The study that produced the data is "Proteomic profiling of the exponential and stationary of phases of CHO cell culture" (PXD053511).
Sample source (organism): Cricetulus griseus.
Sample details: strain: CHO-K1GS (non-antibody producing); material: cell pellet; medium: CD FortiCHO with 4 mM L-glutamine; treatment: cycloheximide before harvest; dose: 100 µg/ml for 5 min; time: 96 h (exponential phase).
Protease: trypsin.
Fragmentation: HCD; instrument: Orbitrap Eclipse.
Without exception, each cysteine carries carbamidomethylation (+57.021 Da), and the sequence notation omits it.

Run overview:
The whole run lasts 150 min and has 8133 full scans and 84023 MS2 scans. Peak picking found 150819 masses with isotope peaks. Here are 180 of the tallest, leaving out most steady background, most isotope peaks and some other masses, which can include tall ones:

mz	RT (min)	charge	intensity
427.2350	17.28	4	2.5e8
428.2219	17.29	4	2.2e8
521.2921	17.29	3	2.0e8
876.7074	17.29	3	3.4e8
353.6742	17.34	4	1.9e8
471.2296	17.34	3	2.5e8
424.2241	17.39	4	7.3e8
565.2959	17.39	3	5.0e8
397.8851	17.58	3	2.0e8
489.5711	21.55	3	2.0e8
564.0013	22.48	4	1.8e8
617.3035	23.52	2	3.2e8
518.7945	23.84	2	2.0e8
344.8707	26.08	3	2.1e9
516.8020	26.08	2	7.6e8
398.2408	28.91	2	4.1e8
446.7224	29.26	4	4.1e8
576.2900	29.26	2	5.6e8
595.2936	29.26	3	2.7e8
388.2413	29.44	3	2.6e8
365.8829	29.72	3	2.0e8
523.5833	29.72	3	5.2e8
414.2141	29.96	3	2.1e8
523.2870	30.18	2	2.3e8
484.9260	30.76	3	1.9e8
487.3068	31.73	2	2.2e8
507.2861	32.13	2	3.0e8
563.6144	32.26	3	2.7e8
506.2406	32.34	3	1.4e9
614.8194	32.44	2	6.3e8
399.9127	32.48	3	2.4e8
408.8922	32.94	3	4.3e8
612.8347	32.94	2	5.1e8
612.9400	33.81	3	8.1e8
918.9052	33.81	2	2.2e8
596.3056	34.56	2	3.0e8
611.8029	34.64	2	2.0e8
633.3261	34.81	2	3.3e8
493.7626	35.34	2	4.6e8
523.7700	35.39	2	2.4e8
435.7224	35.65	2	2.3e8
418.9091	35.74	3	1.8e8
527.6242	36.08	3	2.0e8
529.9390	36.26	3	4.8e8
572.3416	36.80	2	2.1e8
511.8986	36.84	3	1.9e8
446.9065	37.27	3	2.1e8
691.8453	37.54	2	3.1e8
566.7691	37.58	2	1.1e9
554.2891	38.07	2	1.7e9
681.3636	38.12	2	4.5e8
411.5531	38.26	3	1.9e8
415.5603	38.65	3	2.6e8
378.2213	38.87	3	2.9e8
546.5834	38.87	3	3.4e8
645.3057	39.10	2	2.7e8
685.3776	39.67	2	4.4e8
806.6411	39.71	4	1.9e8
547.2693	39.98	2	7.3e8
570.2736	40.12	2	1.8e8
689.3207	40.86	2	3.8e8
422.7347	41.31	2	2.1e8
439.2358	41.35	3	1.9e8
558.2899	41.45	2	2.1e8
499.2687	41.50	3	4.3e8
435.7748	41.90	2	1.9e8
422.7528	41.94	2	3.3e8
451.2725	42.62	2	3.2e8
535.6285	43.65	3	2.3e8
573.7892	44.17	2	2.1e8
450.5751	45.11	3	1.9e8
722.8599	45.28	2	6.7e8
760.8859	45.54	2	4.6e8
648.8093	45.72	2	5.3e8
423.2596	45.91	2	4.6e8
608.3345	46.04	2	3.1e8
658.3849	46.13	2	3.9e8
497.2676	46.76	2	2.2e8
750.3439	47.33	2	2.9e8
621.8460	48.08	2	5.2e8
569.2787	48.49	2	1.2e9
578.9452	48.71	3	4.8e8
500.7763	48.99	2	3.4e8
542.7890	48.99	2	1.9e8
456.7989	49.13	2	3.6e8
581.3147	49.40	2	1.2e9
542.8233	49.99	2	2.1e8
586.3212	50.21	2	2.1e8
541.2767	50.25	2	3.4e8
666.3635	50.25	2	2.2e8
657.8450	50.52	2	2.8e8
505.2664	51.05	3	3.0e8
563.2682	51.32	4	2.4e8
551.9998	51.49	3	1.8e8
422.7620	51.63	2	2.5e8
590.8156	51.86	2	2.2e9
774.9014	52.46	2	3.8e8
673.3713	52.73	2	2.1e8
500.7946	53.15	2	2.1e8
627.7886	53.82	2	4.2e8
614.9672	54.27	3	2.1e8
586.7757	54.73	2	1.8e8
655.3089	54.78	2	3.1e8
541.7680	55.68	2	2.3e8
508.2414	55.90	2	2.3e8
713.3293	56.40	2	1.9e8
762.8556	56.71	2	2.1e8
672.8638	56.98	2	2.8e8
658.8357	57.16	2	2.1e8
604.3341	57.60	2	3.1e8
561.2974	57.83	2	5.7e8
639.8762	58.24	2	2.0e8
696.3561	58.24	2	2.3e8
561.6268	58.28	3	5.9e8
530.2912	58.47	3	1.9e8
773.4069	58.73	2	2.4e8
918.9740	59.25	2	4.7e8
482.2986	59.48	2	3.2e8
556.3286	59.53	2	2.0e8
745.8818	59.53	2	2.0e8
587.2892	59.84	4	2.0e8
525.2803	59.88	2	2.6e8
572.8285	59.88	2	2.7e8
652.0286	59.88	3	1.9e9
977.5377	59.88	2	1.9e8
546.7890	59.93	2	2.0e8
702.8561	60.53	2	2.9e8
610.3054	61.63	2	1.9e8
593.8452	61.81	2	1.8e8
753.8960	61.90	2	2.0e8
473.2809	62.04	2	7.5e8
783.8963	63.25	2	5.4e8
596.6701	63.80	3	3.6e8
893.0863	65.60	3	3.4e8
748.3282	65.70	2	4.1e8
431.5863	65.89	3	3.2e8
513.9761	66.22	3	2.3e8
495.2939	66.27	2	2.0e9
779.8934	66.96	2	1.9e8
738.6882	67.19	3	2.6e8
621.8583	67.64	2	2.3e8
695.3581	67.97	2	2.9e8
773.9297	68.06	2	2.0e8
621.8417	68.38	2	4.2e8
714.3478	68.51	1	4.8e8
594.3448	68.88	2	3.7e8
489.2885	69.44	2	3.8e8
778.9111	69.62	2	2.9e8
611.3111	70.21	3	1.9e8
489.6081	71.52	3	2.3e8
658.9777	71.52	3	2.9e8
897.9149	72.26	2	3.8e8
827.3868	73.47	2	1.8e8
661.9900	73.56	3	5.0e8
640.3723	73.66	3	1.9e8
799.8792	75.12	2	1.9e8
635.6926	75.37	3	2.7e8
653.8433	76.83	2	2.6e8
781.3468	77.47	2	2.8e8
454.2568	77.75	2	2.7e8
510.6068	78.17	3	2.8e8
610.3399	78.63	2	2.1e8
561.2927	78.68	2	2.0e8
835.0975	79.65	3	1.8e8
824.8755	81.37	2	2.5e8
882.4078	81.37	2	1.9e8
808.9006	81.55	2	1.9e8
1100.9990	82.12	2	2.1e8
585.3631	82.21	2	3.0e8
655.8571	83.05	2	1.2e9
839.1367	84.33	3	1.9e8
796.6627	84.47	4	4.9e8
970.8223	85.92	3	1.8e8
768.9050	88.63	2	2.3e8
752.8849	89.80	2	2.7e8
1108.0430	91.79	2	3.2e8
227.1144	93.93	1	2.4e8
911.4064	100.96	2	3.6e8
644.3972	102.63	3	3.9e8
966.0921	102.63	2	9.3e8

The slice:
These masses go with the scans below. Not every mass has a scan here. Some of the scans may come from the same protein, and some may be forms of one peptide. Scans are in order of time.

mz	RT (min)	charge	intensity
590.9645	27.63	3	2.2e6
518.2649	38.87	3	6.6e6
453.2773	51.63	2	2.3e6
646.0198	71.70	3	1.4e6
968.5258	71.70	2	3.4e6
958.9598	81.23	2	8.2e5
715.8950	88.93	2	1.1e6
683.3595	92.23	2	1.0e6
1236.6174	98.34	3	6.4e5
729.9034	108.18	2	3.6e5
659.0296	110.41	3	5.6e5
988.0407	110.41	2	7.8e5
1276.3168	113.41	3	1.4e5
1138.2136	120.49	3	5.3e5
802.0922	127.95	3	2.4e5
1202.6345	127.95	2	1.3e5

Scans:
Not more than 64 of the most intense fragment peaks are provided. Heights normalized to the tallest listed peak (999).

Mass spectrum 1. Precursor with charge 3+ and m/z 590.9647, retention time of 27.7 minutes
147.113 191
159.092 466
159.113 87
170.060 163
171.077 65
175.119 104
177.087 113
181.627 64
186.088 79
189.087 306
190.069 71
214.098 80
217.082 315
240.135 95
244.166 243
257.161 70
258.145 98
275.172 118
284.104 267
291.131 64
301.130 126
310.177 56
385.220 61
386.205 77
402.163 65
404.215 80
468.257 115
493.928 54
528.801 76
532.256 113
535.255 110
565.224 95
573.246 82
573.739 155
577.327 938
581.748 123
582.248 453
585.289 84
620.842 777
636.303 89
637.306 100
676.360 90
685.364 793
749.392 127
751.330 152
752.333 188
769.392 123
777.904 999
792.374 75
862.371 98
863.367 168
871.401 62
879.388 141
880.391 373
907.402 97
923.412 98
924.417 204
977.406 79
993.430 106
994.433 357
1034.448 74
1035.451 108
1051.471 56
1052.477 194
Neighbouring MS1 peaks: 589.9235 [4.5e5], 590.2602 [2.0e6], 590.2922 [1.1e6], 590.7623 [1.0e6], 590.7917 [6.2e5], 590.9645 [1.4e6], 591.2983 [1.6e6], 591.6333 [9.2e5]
What each peak is:
  777.904 y16++
  577.327 y12++
  685.364 y14++
  620.842 y13++
  217.082 b2
  189.087 a2
  749.392 y15++
  769.392 y16-NH3++
  175.119 y1
  676.360 y14-H2O++
  585.289 prec-NH3+++
  186.088 int. GQ
  528.801 y11++
  402.163 b4
Top candidate: SEGQESPGSSRPGVAGLR [0.90]
Source protein: PDZ and LIM domain 5 (Pdlim5, A0A8C2N4Q4)
Another precursor seems to contribute: WNQDTMEQK (2+, m/z 590.26): y1 147.113, y2 275.172, b2 301.130, y3 404.215, y4 535.255, y5 636.303, y6 751.330, y7 879.388, y8 993.430

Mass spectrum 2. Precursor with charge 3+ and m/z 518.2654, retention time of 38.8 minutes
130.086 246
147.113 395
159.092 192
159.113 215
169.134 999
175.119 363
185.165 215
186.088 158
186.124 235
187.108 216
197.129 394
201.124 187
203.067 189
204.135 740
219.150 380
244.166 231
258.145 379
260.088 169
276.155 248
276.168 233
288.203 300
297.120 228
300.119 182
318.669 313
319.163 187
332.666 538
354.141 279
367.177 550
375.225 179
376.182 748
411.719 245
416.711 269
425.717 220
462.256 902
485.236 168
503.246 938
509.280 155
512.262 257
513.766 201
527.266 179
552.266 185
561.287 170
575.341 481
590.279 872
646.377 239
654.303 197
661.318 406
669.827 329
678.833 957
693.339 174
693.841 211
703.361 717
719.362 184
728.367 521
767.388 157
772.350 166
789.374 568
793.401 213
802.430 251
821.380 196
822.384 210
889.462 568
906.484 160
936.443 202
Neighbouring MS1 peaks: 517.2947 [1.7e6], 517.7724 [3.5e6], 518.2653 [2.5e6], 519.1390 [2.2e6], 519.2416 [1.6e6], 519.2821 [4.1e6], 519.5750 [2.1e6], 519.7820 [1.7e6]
What each peak is:
  169.134 a2
  678.833 y13++
  503.246 y5
  590.279 y6
  376.182 b7++
  204.135 y2
  703.361 y7
  889.462 y9
  367.177 b7-H2O++
  332.666 b6++
  728.367 y14++
  147.113 y1
  197.129 b2
  669.827 y13-H2O++
  416.711 b8-H2O++
  512.262 prec-H2O+++
  802.430 y8
  130.086 y1-NH3
  186.124 y2-H2O
  425.717 b8++
  187.108 y2-NH3
  513.766 y10++
  203.067 int. SD
  201.124 int. IS
  319.163 y3
  719.362 y14-H2O++
  300.119 int. PSD
  527.266 b5
  260.088 int. SDG
  485.236 y5-H2O
Top candidate: PVCGLHSVISPSDGK [0.99]
Source protein: Phosphatidylserine decarboxylase proenzyme, mitochondrial (Pisd, P27465)

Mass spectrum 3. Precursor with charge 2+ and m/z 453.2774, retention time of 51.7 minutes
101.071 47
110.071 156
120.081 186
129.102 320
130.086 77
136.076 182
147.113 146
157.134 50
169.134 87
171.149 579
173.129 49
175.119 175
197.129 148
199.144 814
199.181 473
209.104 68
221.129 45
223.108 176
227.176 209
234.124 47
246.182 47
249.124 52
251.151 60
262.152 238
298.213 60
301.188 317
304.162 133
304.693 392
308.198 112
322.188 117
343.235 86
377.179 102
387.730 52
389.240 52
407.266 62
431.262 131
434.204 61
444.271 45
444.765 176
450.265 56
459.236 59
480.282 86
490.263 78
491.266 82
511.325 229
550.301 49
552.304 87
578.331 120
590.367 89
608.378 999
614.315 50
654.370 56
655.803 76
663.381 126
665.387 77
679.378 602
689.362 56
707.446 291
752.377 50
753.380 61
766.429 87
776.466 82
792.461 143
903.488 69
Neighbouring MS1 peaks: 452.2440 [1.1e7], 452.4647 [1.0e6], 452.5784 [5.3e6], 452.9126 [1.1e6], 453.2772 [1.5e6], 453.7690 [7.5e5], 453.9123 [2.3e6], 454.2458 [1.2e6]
What each peak is:
  679.378 y6
  199.181 a2
  129.102 y1-H2O
  227.176 b2
  120.081 imm F
  444.765 prec-NH3++
  147.113 y1
  792.461 y7
  431.262 y4
  578.331 y5
  130.086 y1-NH3
  434.204 int. TFGQ
  387.730 y7-H2O++
  101.071 imm Q
  246.182 y2
  444.271 prec-H2O++
Top candidate: ILTFGQVK [0.99]
Source protein: Phosphatidylserine decarboxylase proenzyme, mitochondrial (Pisd, P27465)
Another precursor seems to contribute: VVVPPLPGK (2+, m/z 453.30): b2 199.144, b3 298.213, y3 301.188, y5 511.325, y6 608.378, y7 707.446

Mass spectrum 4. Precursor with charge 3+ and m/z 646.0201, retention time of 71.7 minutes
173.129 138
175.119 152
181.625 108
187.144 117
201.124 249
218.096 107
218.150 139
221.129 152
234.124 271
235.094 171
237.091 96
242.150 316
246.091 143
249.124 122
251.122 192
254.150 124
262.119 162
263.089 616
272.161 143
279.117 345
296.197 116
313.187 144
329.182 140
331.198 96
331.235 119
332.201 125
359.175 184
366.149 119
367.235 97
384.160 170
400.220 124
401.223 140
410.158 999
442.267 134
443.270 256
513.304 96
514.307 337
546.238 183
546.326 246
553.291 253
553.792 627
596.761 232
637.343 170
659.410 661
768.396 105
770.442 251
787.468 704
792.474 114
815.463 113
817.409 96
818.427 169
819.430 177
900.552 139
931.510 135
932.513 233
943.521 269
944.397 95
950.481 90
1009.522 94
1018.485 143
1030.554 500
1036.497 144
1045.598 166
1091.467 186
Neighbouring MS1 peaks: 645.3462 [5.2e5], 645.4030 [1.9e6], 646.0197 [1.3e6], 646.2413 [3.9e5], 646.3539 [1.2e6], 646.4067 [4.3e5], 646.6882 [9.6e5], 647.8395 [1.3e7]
What each peak is:
  787.468 y7
  659.410 y6
  770.442 y7-NH3
  201.124 y2-NH3
  546.326 y5
  1036.497 b10
  272.161 b3
  1018.485 b10-H2O
  329.182 int. LNT
  218.150 y2
  900.552 y8
  442.267 y8-NH3++
  254.150 b3-H2O
  400.220 int. NTIA
  331.235 y3
  367.235 b4-H2O
  817.409 b8-H2O
Top candidate: IGTIYEGTSNIQLNTIAK [0.90]
Source protein: Short/branched chain specific acyl-CoA dehydrogenase, mitochondrial (Acadsb, A0A061IBC7)

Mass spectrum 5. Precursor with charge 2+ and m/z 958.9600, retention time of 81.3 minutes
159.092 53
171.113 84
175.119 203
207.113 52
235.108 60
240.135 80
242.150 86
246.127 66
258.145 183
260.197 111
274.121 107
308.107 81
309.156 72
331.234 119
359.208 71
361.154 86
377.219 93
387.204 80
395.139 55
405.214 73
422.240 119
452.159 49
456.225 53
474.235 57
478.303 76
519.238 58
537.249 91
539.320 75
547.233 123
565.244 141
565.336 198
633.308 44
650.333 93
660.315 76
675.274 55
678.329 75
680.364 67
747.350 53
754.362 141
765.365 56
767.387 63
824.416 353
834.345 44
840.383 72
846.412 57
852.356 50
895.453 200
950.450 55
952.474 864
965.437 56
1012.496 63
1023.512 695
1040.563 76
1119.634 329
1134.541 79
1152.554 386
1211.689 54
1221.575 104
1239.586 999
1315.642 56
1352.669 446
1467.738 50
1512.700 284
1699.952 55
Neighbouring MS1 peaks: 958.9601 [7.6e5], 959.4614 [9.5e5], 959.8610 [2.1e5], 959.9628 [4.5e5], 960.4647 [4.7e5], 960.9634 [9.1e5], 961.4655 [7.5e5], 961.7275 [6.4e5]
What each peak is:
  1239.586 y13
  952.474 y10
  1023.512 y11
  1352.669 y14
  1152.554 y12
  824.416 y8
  1512.700 y15
  895.453 y9
  565.336 y5
  258.145 b3
  565.244 b5
  547.233 b5-H2O
  331.234 y3
  260.197 y2
  274.121 int. CL
  1221.575 y13-H2O
  650.333 a6
  377.219 a4
  537.249 a5
  361.154 int. CLS
  171.113 b2
  308.107 int. FC
  387.204 b4-H2O
  240.135 b3-H2O
  1134.541 y12-H2O
  478.303 y4
  660.315 b6-H2O
  678.329 b6
  405.214 b4
  680.364 y6
  246.127 int. CL-CO
  767.387 y7
  235.108 int. SF
  765.365 b7
  965.437 b9
  950.450 prec-NH3++
  395.139 int. SFC
  747.350 b7-H2O
  207.113 int. SF-CO
  452.159 int. GSFC
Top candidate: LGSFCLSEAGAGSDSFALK [0.99]
Source protein: Short/branched chain specific acyl-CoA dehydrogenase, mitochondrial (Acadsb, A0A061IBC7)

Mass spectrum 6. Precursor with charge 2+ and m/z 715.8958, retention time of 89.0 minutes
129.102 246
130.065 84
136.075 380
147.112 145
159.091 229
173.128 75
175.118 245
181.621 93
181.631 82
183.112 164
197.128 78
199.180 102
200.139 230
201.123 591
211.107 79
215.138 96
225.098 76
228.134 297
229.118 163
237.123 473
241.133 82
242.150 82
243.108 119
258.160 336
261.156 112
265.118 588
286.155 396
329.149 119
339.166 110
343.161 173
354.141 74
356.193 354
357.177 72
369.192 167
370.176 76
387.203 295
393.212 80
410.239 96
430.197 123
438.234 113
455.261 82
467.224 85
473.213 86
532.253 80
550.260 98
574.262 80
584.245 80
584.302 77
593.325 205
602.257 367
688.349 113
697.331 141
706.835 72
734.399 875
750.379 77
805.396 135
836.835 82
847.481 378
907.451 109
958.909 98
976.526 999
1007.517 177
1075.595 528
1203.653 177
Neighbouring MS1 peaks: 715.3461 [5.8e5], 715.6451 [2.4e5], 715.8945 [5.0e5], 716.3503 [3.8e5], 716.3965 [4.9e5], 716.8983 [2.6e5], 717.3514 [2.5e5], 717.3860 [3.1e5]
What each peak is:
  976.526 y7
  734.399 y5
  201.123 int. VE-CO
  1075.595 y8
  136.075 imm Y
  847.481 y6
  356.193 b3
  228.134 b2
  175.118 y1
  200.139 a2
  159.091 imm W
  593.325 y9-H2O++
  1203.653 y9
  229.118 int. VE
  243.108 int. NQ
  438.234 b4-NH3
  339.166 b3-NH3
  455.261 b4
  211.107 b2-NH3
  584.302 b5
  357.177 int. QVE
Top candidate: LNQVELPYWLR [0.99]
Source protein: Phosphatidylserine decarboxylase proenzyme, mitochondrial (Pisd, P27465)

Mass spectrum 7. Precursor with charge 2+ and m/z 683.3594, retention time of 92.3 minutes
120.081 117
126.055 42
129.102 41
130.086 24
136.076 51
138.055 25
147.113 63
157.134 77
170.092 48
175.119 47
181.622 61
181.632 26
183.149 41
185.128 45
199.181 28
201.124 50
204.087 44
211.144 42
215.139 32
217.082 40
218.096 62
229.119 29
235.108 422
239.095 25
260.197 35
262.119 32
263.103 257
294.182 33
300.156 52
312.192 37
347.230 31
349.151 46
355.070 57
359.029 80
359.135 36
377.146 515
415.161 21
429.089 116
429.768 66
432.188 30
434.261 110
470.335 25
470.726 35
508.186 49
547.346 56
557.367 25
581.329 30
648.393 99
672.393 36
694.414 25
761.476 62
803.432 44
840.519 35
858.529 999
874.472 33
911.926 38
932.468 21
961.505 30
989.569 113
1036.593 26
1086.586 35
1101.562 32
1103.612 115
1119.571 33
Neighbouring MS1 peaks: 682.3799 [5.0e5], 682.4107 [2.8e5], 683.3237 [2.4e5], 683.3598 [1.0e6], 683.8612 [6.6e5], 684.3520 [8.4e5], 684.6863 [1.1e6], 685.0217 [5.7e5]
What each peak is:
  858.529 y8
  377.146 b3
  235.108 a2
  263.103 b2
  120.081 imm F
  1103.612 y10
  989.569 y9
  434.261 y4
  648.393 y6
  429.768 y8++
  147.113 y1
  761.476 y7
  547.346 y5
  201.124 int. IS
  508.186 b4
  349.151 a3
  211.144 int. PL
  183.149 int. PL-CO
  129.102 y1-H2O
  312.192 int. PLT
  359.135 b3-H2O
  260.197 y2
  1086.586 y10-NH3
  840.519 y8-H2O
  294.182 int. PLT-H2O
  215.139 int. LT
  262.119 int. FN
  347.230 y3
  130.086 y1-NH3
Top candidate: DFNMPLTISSLK [0.99]
Source protein: PDZ and LIM domain 5 (Pdlim5, A0A8C2N4Q4)
Another precursor seems to contribute: AIDIYEQVGTSAMDSPLLK (3+, m/z 684.35): b2 185.128, b3 300.156, y4 470.335, y5 557.367, y6 672.393, y7 803.432, y8 874.472, b8 932.468, y9 961.505, y11 1119.571

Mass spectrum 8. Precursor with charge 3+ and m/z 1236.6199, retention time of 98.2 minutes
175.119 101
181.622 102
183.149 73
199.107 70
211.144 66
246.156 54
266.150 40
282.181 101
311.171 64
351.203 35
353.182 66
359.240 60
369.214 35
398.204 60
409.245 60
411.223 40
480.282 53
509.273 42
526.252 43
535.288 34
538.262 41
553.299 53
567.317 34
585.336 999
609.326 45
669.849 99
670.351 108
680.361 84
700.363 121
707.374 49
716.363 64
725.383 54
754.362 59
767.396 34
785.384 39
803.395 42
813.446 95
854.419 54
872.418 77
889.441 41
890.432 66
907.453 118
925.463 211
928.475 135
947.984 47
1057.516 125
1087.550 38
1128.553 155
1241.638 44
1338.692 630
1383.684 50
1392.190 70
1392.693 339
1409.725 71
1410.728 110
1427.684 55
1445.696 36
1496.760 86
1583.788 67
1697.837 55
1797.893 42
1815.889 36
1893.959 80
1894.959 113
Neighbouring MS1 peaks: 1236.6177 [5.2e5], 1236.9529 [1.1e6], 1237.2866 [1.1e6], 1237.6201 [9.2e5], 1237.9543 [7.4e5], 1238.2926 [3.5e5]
What each peak is:
  585.336 y5
  1338.692 y12
  1392.693 y13-NH3
  925.463 b10
  1128.553 y10
  928.475 y8
  1057.516 y9
  700.363 y6
  907.453 b10-H2O
  1894.959 y18 iso1
  1410.728 y13 iso1
  670.351 y12++ iso1
  175.119 y1
  282.181 int. PLA
  669.849 y12++
  813.446 y7
  1496.760 y14
  680.361 b7
  1893.959 y18
  183.149 int. PL-CO
  1409.725 y13
  1392.190 y27++
  199.107 int. PT
  1583.788 y15
  211.144 int. PL
  353.182 int. SAPP
  311.171 int. PVN
  359.240 y3
  409.245 int. PTPL
  398.204 int. SPVN
  1697.837 y16
  246.156 y2
  854.419 b9
  553.299 int. PPASSL
  480.282 int. PTPLA
  1383.684 y27-NH3++
  609.326 b6
  1241.638 y11
  526.252 int. PLAED
  411.223 int. PLAE
  266.150 int. APP
  369.214 int. PLAS
  767.396 b8
  567.317 int. PTPLAS
Top candidate: AEPTPLASSAPPASSLYSSPVNSSAPLAEDIDPELAR [0.99]
Source protein: Hepatocyte growth factor-regulated tyrosine kinase substrate (Hgs, G3GX75)

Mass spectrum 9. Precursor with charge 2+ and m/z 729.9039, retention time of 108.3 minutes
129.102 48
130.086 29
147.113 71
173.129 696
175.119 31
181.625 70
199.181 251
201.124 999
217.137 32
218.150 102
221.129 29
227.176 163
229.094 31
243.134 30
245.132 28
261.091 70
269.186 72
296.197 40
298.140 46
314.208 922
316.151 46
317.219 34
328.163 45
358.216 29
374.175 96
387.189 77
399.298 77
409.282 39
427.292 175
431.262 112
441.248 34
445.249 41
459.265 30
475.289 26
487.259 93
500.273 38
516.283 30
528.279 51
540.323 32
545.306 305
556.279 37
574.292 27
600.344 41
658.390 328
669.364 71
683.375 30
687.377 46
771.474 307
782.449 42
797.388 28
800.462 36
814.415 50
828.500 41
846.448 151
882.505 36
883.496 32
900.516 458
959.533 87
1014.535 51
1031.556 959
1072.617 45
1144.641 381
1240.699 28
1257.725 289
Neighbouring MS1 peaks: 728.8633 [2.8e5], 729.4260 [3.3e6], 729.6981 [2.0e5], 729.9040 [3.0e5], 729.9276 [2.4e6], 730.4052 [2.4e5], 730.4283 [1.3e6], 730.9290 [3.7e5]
What each peak is:
  846.448 y7
  959.533 y8
  387.189 b4
  147.113 y1
  129.102 y1-H2O
  298.140 b3-H2O
  316.151 b3
  1072.617 y9
  500.273 b5
  130.086 y1-NH3
  475.289 y4
Top candidate: DSLALLGQWLQSK [0.90]
Source protein: Metalloendopeptidase OMA1, mitochondrial (Oma1, A0A8C2MUH8)
Another precursor seems to contribute: TVLIMELINNVAK (2+, m/z 729.43): b2 201.124, y2 218.150, b3 314.208, y3 317.219, b4 427.292, y4 431.262, y5 545.306, y6 658.390, b6 687.377, y7 771.474, b7 800.462, y8 900.516, y9 1031.556, y10 1144.641, b11 1240.699, y11 1257.725

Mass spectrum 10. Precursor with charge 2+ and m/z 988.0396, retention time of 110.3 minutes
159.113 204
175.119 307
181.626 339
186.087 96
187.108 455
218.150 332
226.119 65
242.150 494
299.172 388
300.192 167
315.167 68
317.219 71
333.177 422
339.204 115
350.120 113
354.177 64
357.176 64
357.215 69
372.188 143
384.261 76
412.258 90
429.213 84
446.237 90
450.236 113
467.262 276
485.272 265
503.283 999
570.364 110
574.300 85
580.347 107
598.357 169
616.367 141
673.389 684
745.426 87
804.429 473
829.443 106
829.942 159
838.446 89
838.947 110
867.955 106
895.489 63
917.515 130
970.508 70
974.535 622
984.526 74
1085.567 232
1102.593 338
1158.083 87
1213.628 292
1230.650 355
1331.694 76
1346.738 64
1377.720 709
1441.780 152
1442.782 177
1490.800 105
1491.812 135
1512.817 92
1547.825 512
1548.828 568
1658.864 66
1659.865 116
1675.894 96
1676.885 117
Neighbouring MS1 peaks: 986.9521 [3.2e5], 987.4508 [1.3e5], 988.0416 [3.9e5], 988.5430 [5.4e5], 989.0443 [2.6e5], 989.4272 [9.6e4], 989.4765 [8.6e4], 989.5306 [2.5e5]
What each peak is:
  503.283 y5
  1377.720 y13
  673.389 y7
  974.535 y10
  1548.828 y15 iso1
  1547.825 y15
  242.150 int. IQ
  804.429 y8
  187.108 b2
  333.177 y3
  299.172 int. IQG
  1230.650 y12
  1102.593 y11
  218.150 y2
  1213.628 y12-NH3
  467.262 b5-H2O
  485.272 b5
  1085.567 y11-NH3
  159.113 a2
  598.357 b6
  300.192 b3
  829.942 y16-H2O++ iso1
  616.367 y6
  1491.812 y14 iso1
  917.515 y9
  1676.885 y16 iso1
  1659.865 y16-NH3 iso1
  570.364 a6
  838.947 y16++ iso1
  580.347 b6-H2O
  829.443 y16-H2O++
  1490.800 y14
  186.087 int. QG
  1675.894 y16
  446.237 int. QGLF
  412.258 int. IQGL
  838.446 y16++
  745.426 b7
  315.167 y3-H2O
  1658.864 y16-NH3
  357.176 int. GIDA
Top candidate: SVIQGLFQQGLMGIGIDAK [0.99]
Source protein: Short/branched chain specific acyl-CoA dehydrogenase, mitochondrial (Acadsb, A0A061IBC7)

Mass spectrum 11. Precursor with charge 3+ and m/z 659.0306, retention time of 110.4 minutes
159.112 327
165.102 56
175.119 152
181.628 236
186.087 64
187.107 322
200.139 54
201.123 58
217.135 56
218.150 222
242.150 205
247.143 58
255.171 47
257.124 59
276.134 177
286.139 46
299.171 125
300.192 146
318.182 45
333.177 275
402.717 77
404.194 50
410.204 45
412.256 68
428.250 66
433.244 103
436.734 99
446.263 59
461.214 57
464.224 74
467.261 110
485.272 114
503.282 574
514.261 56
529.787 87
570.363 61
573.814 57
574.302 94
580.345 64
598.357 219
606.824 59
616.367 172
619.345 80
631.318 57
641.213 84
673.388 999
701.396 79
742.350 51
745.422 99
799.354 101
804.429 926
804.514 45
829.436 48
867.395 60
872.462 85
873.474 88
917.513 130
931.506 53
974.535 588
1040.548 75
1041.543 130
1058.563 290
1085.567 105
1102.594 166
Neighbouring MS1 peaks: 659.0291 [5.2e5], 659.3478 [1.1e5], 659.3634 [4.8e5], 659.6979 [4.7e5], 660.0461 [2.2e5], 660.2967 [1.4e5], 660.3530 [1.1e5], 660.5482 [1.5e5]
Same neutral mass as scan 10, at another charge and at about the same time. Shared peaks include that scan's y3, y5, y6, y7, y8, y9, y10 and y11.
What each peak is:
  673.388 y7
  804.429 y8
  974.535 y10
  503.282 y5
  159.112 a2
  187.107 b2
  1058.563 b10
  333.177 y3
  218.150 y2
  598.357 b6
  242.150 int. IQ
  276.134 int. FQ
  616.367 y6
  1102.594 y11
  300.192 b3
  917.513 y9
  1041.543 b10-NH3
  299.171 int. IQG
  485.272 b5
  467.261 b5-H2O
  1085.567 y11-NH3
  745.422 b7
  402.717 y8++
  1040.548 b10-H2O
  412.256 int. IQGL
  428.250 b4
  186.087 int. QG
  580.345 b6-H2O
  570.363 a6
  606.824 y12-H2O++
  446.263 y4
  257.124 int. QQ
  201.123 y2-NH3
  461.214 int. FQQG
  200.139 y2-H2O
  404.194 int. FQQ
  829.436 y16-H2O++
  286.139 int. GID
  318.182 int. GLF
Top candidate: SVIQGLFQQGLMGIGIDAK [0.99]
Source protein: Short/branched chain specific acyl-CoA dehydrogenase, mitochondrial (Acadsb, A0A061IBC7)

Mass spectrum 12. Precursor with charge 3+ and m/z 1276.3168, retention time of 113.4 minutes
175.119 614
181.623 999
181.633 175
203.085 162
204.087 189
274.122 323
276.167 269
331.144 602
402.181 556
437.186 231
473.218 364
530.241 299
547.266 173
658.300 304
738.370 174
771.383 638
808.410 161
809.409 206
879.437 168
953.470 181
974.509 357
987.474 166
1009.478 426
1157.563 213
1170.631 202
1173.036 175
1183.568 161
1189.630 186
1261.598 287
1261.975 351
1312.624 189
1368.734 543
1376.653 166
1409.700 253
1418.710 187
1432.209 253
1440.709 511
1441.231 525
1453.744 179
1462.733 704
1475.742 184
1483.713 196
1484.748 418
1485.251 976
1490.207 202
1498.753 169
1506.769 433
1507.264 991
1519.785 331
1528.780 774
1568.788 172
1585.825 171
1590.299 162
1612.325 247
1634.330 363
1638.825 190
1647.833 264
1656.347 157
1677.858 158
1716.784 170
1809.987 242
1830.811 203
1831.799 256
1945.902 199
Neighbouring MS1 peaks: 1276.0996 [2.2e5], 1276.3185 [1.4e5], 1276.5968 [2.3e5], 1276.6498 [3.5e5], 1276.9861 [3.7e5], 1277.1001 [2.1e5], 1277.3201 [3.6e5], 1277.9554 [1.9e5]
What each peak is: none
Top candidate: unassigned

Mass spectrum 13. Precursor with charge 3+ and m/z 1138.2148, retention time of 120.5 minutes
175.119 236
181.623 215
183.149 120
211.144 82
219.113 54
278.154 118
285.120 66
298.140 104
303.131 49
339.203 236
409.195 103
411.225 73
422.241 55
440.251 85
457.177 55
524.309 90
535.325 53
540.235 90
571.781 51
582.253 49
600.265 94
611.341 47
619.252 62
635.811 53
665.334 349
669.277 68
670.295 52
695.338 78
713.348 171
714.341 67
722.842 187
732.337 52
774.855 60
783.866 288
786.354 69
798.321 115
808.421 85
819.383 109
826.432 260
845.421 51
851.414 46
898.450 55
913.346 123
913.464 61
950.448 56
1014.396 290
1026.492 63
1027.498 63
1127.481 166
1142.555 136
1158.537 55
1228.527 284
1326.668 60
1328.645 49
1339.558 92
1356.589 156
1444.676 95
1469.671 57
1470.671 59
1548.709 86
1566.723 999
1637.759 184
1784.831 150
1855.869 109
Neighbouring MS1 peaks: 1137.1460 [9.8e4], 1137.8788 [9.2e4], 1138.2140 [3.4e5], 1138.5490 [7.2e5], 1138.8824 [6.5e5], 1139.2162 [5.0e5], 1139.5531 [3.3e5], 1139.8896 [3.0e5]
What each peak is:
  1566.723 y13
  1014.396 y8
  783.866 y13++
  1228.527 y10
  826.432 b8
  339.203 int. PLQ
  1637.759 y14
  713.348 b7
  1127.481 y9
  1356.589 y11
  1784.831 y15
  913.346 y7
  183.149 int. PL-CO
  278.154 y2
  798.321 y6
  819.383 y14++
  1855.869 y16
  298.140 int. PEA
  409.195 y3
  1444.676 b14
  600.265 b6
  1339.558 y11-NH3
  540.235 y4
  524.309 int. PEALL
  1548.709 y13-H2O
  440.251 int. PLQT
  808.421 b8-H2O
  211.144 int. PL
  695.338 b7-H2O
  411.225 int. PEAL
  669.277 y5
  285.120 b3-H2O
  1027.498 b10-H2O iso1
  1026.492 b10-H2O
  913.464 b9
  774.855 y13-H2O++
  1470.671 y12 iso1
  1469.671 y12
  457.177 y7++
  219.113 int. AF
  303.131 b3
  582.253 b6-H2O
  611.341 int. PEALLS
Top candidate: SSQPEALLSMTNNALAFAPLQTLTDEEMMMK [0.99]
Source protein: Short/branched chain specific acyl-CoA dehydrogenase, mitochondrial (Acadsb, A0A061IBC7)

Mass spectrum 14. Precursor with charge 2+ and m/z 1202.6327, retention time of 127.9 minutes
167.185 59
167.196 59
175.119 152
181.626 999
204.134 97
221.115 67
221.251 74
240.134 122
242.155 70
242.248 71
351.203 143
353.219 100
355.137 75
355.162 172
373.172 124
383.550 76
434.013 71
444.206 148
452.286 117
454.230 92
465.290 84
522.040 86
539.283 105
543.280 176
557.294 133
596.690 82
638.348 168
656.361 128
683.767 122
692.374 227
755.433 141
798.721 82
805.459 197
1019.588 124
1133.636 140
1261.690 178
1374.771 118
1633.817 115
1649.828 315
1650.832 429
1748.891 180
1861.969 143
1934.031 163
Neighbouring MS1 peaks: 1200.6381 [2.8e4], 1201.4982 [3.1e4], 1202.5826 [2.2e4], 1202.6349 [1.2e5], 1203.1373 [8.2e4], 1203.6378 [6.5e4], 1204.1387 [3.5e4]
What each peak is:
  1650.832 y14 iso1
  1649.828 y14
  692.374 y6
  805.459 y7
  1748.891 y15
  1261.690 y11
  543.280 b6
  355.162 b4-H2O
  638.348 b7-H2O
  351.203 y3
  1861.969 y16
  755.433 b8
  1133.636 y10
  656.361 b7
  373.172 b4
  1019.588 y9
  1374.771 y12
  204.134 y2
  454.230 b5-H2O
Top candidate: VDASVALVCDIQNTIINNLFGK [0.99]
Source protein: Short/branched chain specific acyl-CoA dehydrogenase, mitochondrial (Acadsb, A0A061IBC7)

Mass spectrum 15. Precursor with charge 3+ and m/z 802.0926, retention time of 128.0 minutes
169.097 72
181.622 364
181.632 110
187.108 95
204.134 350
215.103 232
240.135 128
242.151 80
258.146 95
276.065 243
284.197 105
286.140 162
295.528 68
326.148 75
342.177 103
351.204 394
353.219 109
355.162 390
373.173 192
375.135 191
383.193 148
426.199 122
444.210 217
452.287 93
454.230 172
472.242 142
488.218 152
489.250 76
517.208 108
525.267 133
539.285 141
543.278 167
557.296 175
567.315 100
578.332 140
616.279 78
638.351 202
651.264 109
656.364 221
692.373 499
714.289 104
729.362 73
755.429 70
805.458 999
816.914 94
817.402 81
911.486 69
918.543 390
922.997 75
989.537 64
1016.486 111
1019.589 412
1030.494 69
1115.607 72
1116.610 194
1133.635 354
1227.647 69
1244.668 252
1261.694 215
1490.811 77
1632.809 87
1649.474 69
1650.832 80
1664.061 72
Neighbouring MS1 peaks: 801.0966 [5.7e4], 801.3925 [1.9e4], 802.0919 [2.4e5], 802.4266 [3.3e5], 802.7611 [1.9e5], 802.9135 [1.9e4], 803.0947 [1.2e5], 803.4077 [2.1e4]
The same neutral mass as scan 14, in a different charge state and at about the same time. The peaks in common include that scan's b8, y2, y3, y6, y7, y9, y10 and y11.
What each peak is:
  805.458 y7
  692.373 y6
  1019.589 y9
  351.204 y3
  355.162 b4-H2O
  918.543 y8
  1133.635 y10
  204.134 y2
  1244.668 y11-NH3
  276.065 int. CD
  215.103 b2
  656.364 b7
  1261.694 y11
  638.351 b7-H2O
  1116.610 y10-NH3
  373.173 b4
  375.135 int. VCD
  454.230 b5-H2O
  543.278 b6
  286.140 b3
  488.218 int. LVCD
  472.242 b5
  578.332 y5
  525.267 b6-H2O
  517.208 int. CDIQ
  284.197 int. VAL
  342.177 int. INN
  567.315 y10++
  187.108 a2
  258.146 a3
  816.914 y14-NH3++
  1632.809 y14-NH3
  242.151 int. IQ
  489.250 int. NNLF
  755.429 b8
  1030.494 b10
Top candidate: VDASVALVCDIQNTIINNLFGK [0.99]
Source protein: Short/branched chain specific acyl-CoA dehydrogenase, mitochondrial (Acadsb, A0A061IBC7)

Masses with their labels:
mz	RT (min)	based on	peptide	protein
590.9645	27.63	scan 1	SEGQESPGSSRPGVAGLR	Pdlim5
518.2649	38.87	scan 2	PVCGLHSVISPSDGK	Pisd
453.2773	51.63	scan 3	ILTFGQVK	Pisd
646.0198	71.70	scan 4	IGTIYEGTSNIQLNTIAK	Acadsb
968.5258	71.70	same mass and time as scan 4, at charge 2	IGTIYEGTSNIQLNTIAK	Acadsb
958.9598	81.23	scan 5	LGSFCLSEAGAGSDSFALK	Acadsb
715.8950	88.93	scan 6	LNQVELPYWLR	Pisd
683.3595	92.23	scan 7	DFNMPLTISSLK	Pdlim5
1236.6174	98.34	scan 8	AEPTPLASSAPPASSLYSSPVNSSAPLAEDIDPELAR	Hgs
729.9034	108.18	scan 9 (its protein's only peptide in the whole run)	DSLALLGQWLQSK	Oma1 (rests on one peptide)
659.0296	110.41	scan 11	SVIQGLFQQGLMGIGIDAK	Acadsb
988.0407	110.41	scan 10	SVIQGLFQQGLMGIGIDAK	Acadsb
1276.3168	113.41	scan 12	unknown	-
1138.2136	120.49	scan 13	SSQPEALLSMTNNALAFAPLQTLTDEEMMMK	Acadsb
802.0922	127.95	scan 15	VDASVALVCDIQNTIINNLFGK	Acadsb
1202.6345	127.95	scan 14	VDASVALVCDIQNTIINNLFGK	Acadsb

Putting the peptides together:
- Scans 1 and 7: 2 peptides of PDZ and LIM domain 5 (Pdlim5, A0A8C2N4Q4). These scans cover residues 23-34 and 346-363 of its 615 residues.
- Scans 2, 3 and 6: 3 peptides of Phosphatidylserine decarboxylase proenzyme, mitochondrial (Pisd, P27465). These scans cover residues 126-136 and 179-201 of its 409 residues.
- Scans 4, 5, 10, 11, 13, 14 and 15: 5 peptides of Short/branched chain specific acyl-CoA dehydrogenase, mitochondrial (Acadsb, A0A061IBC7). These scans cover residues 35-65, 92-110, 131-152, 171-189 and 409-426 of its 432 residues.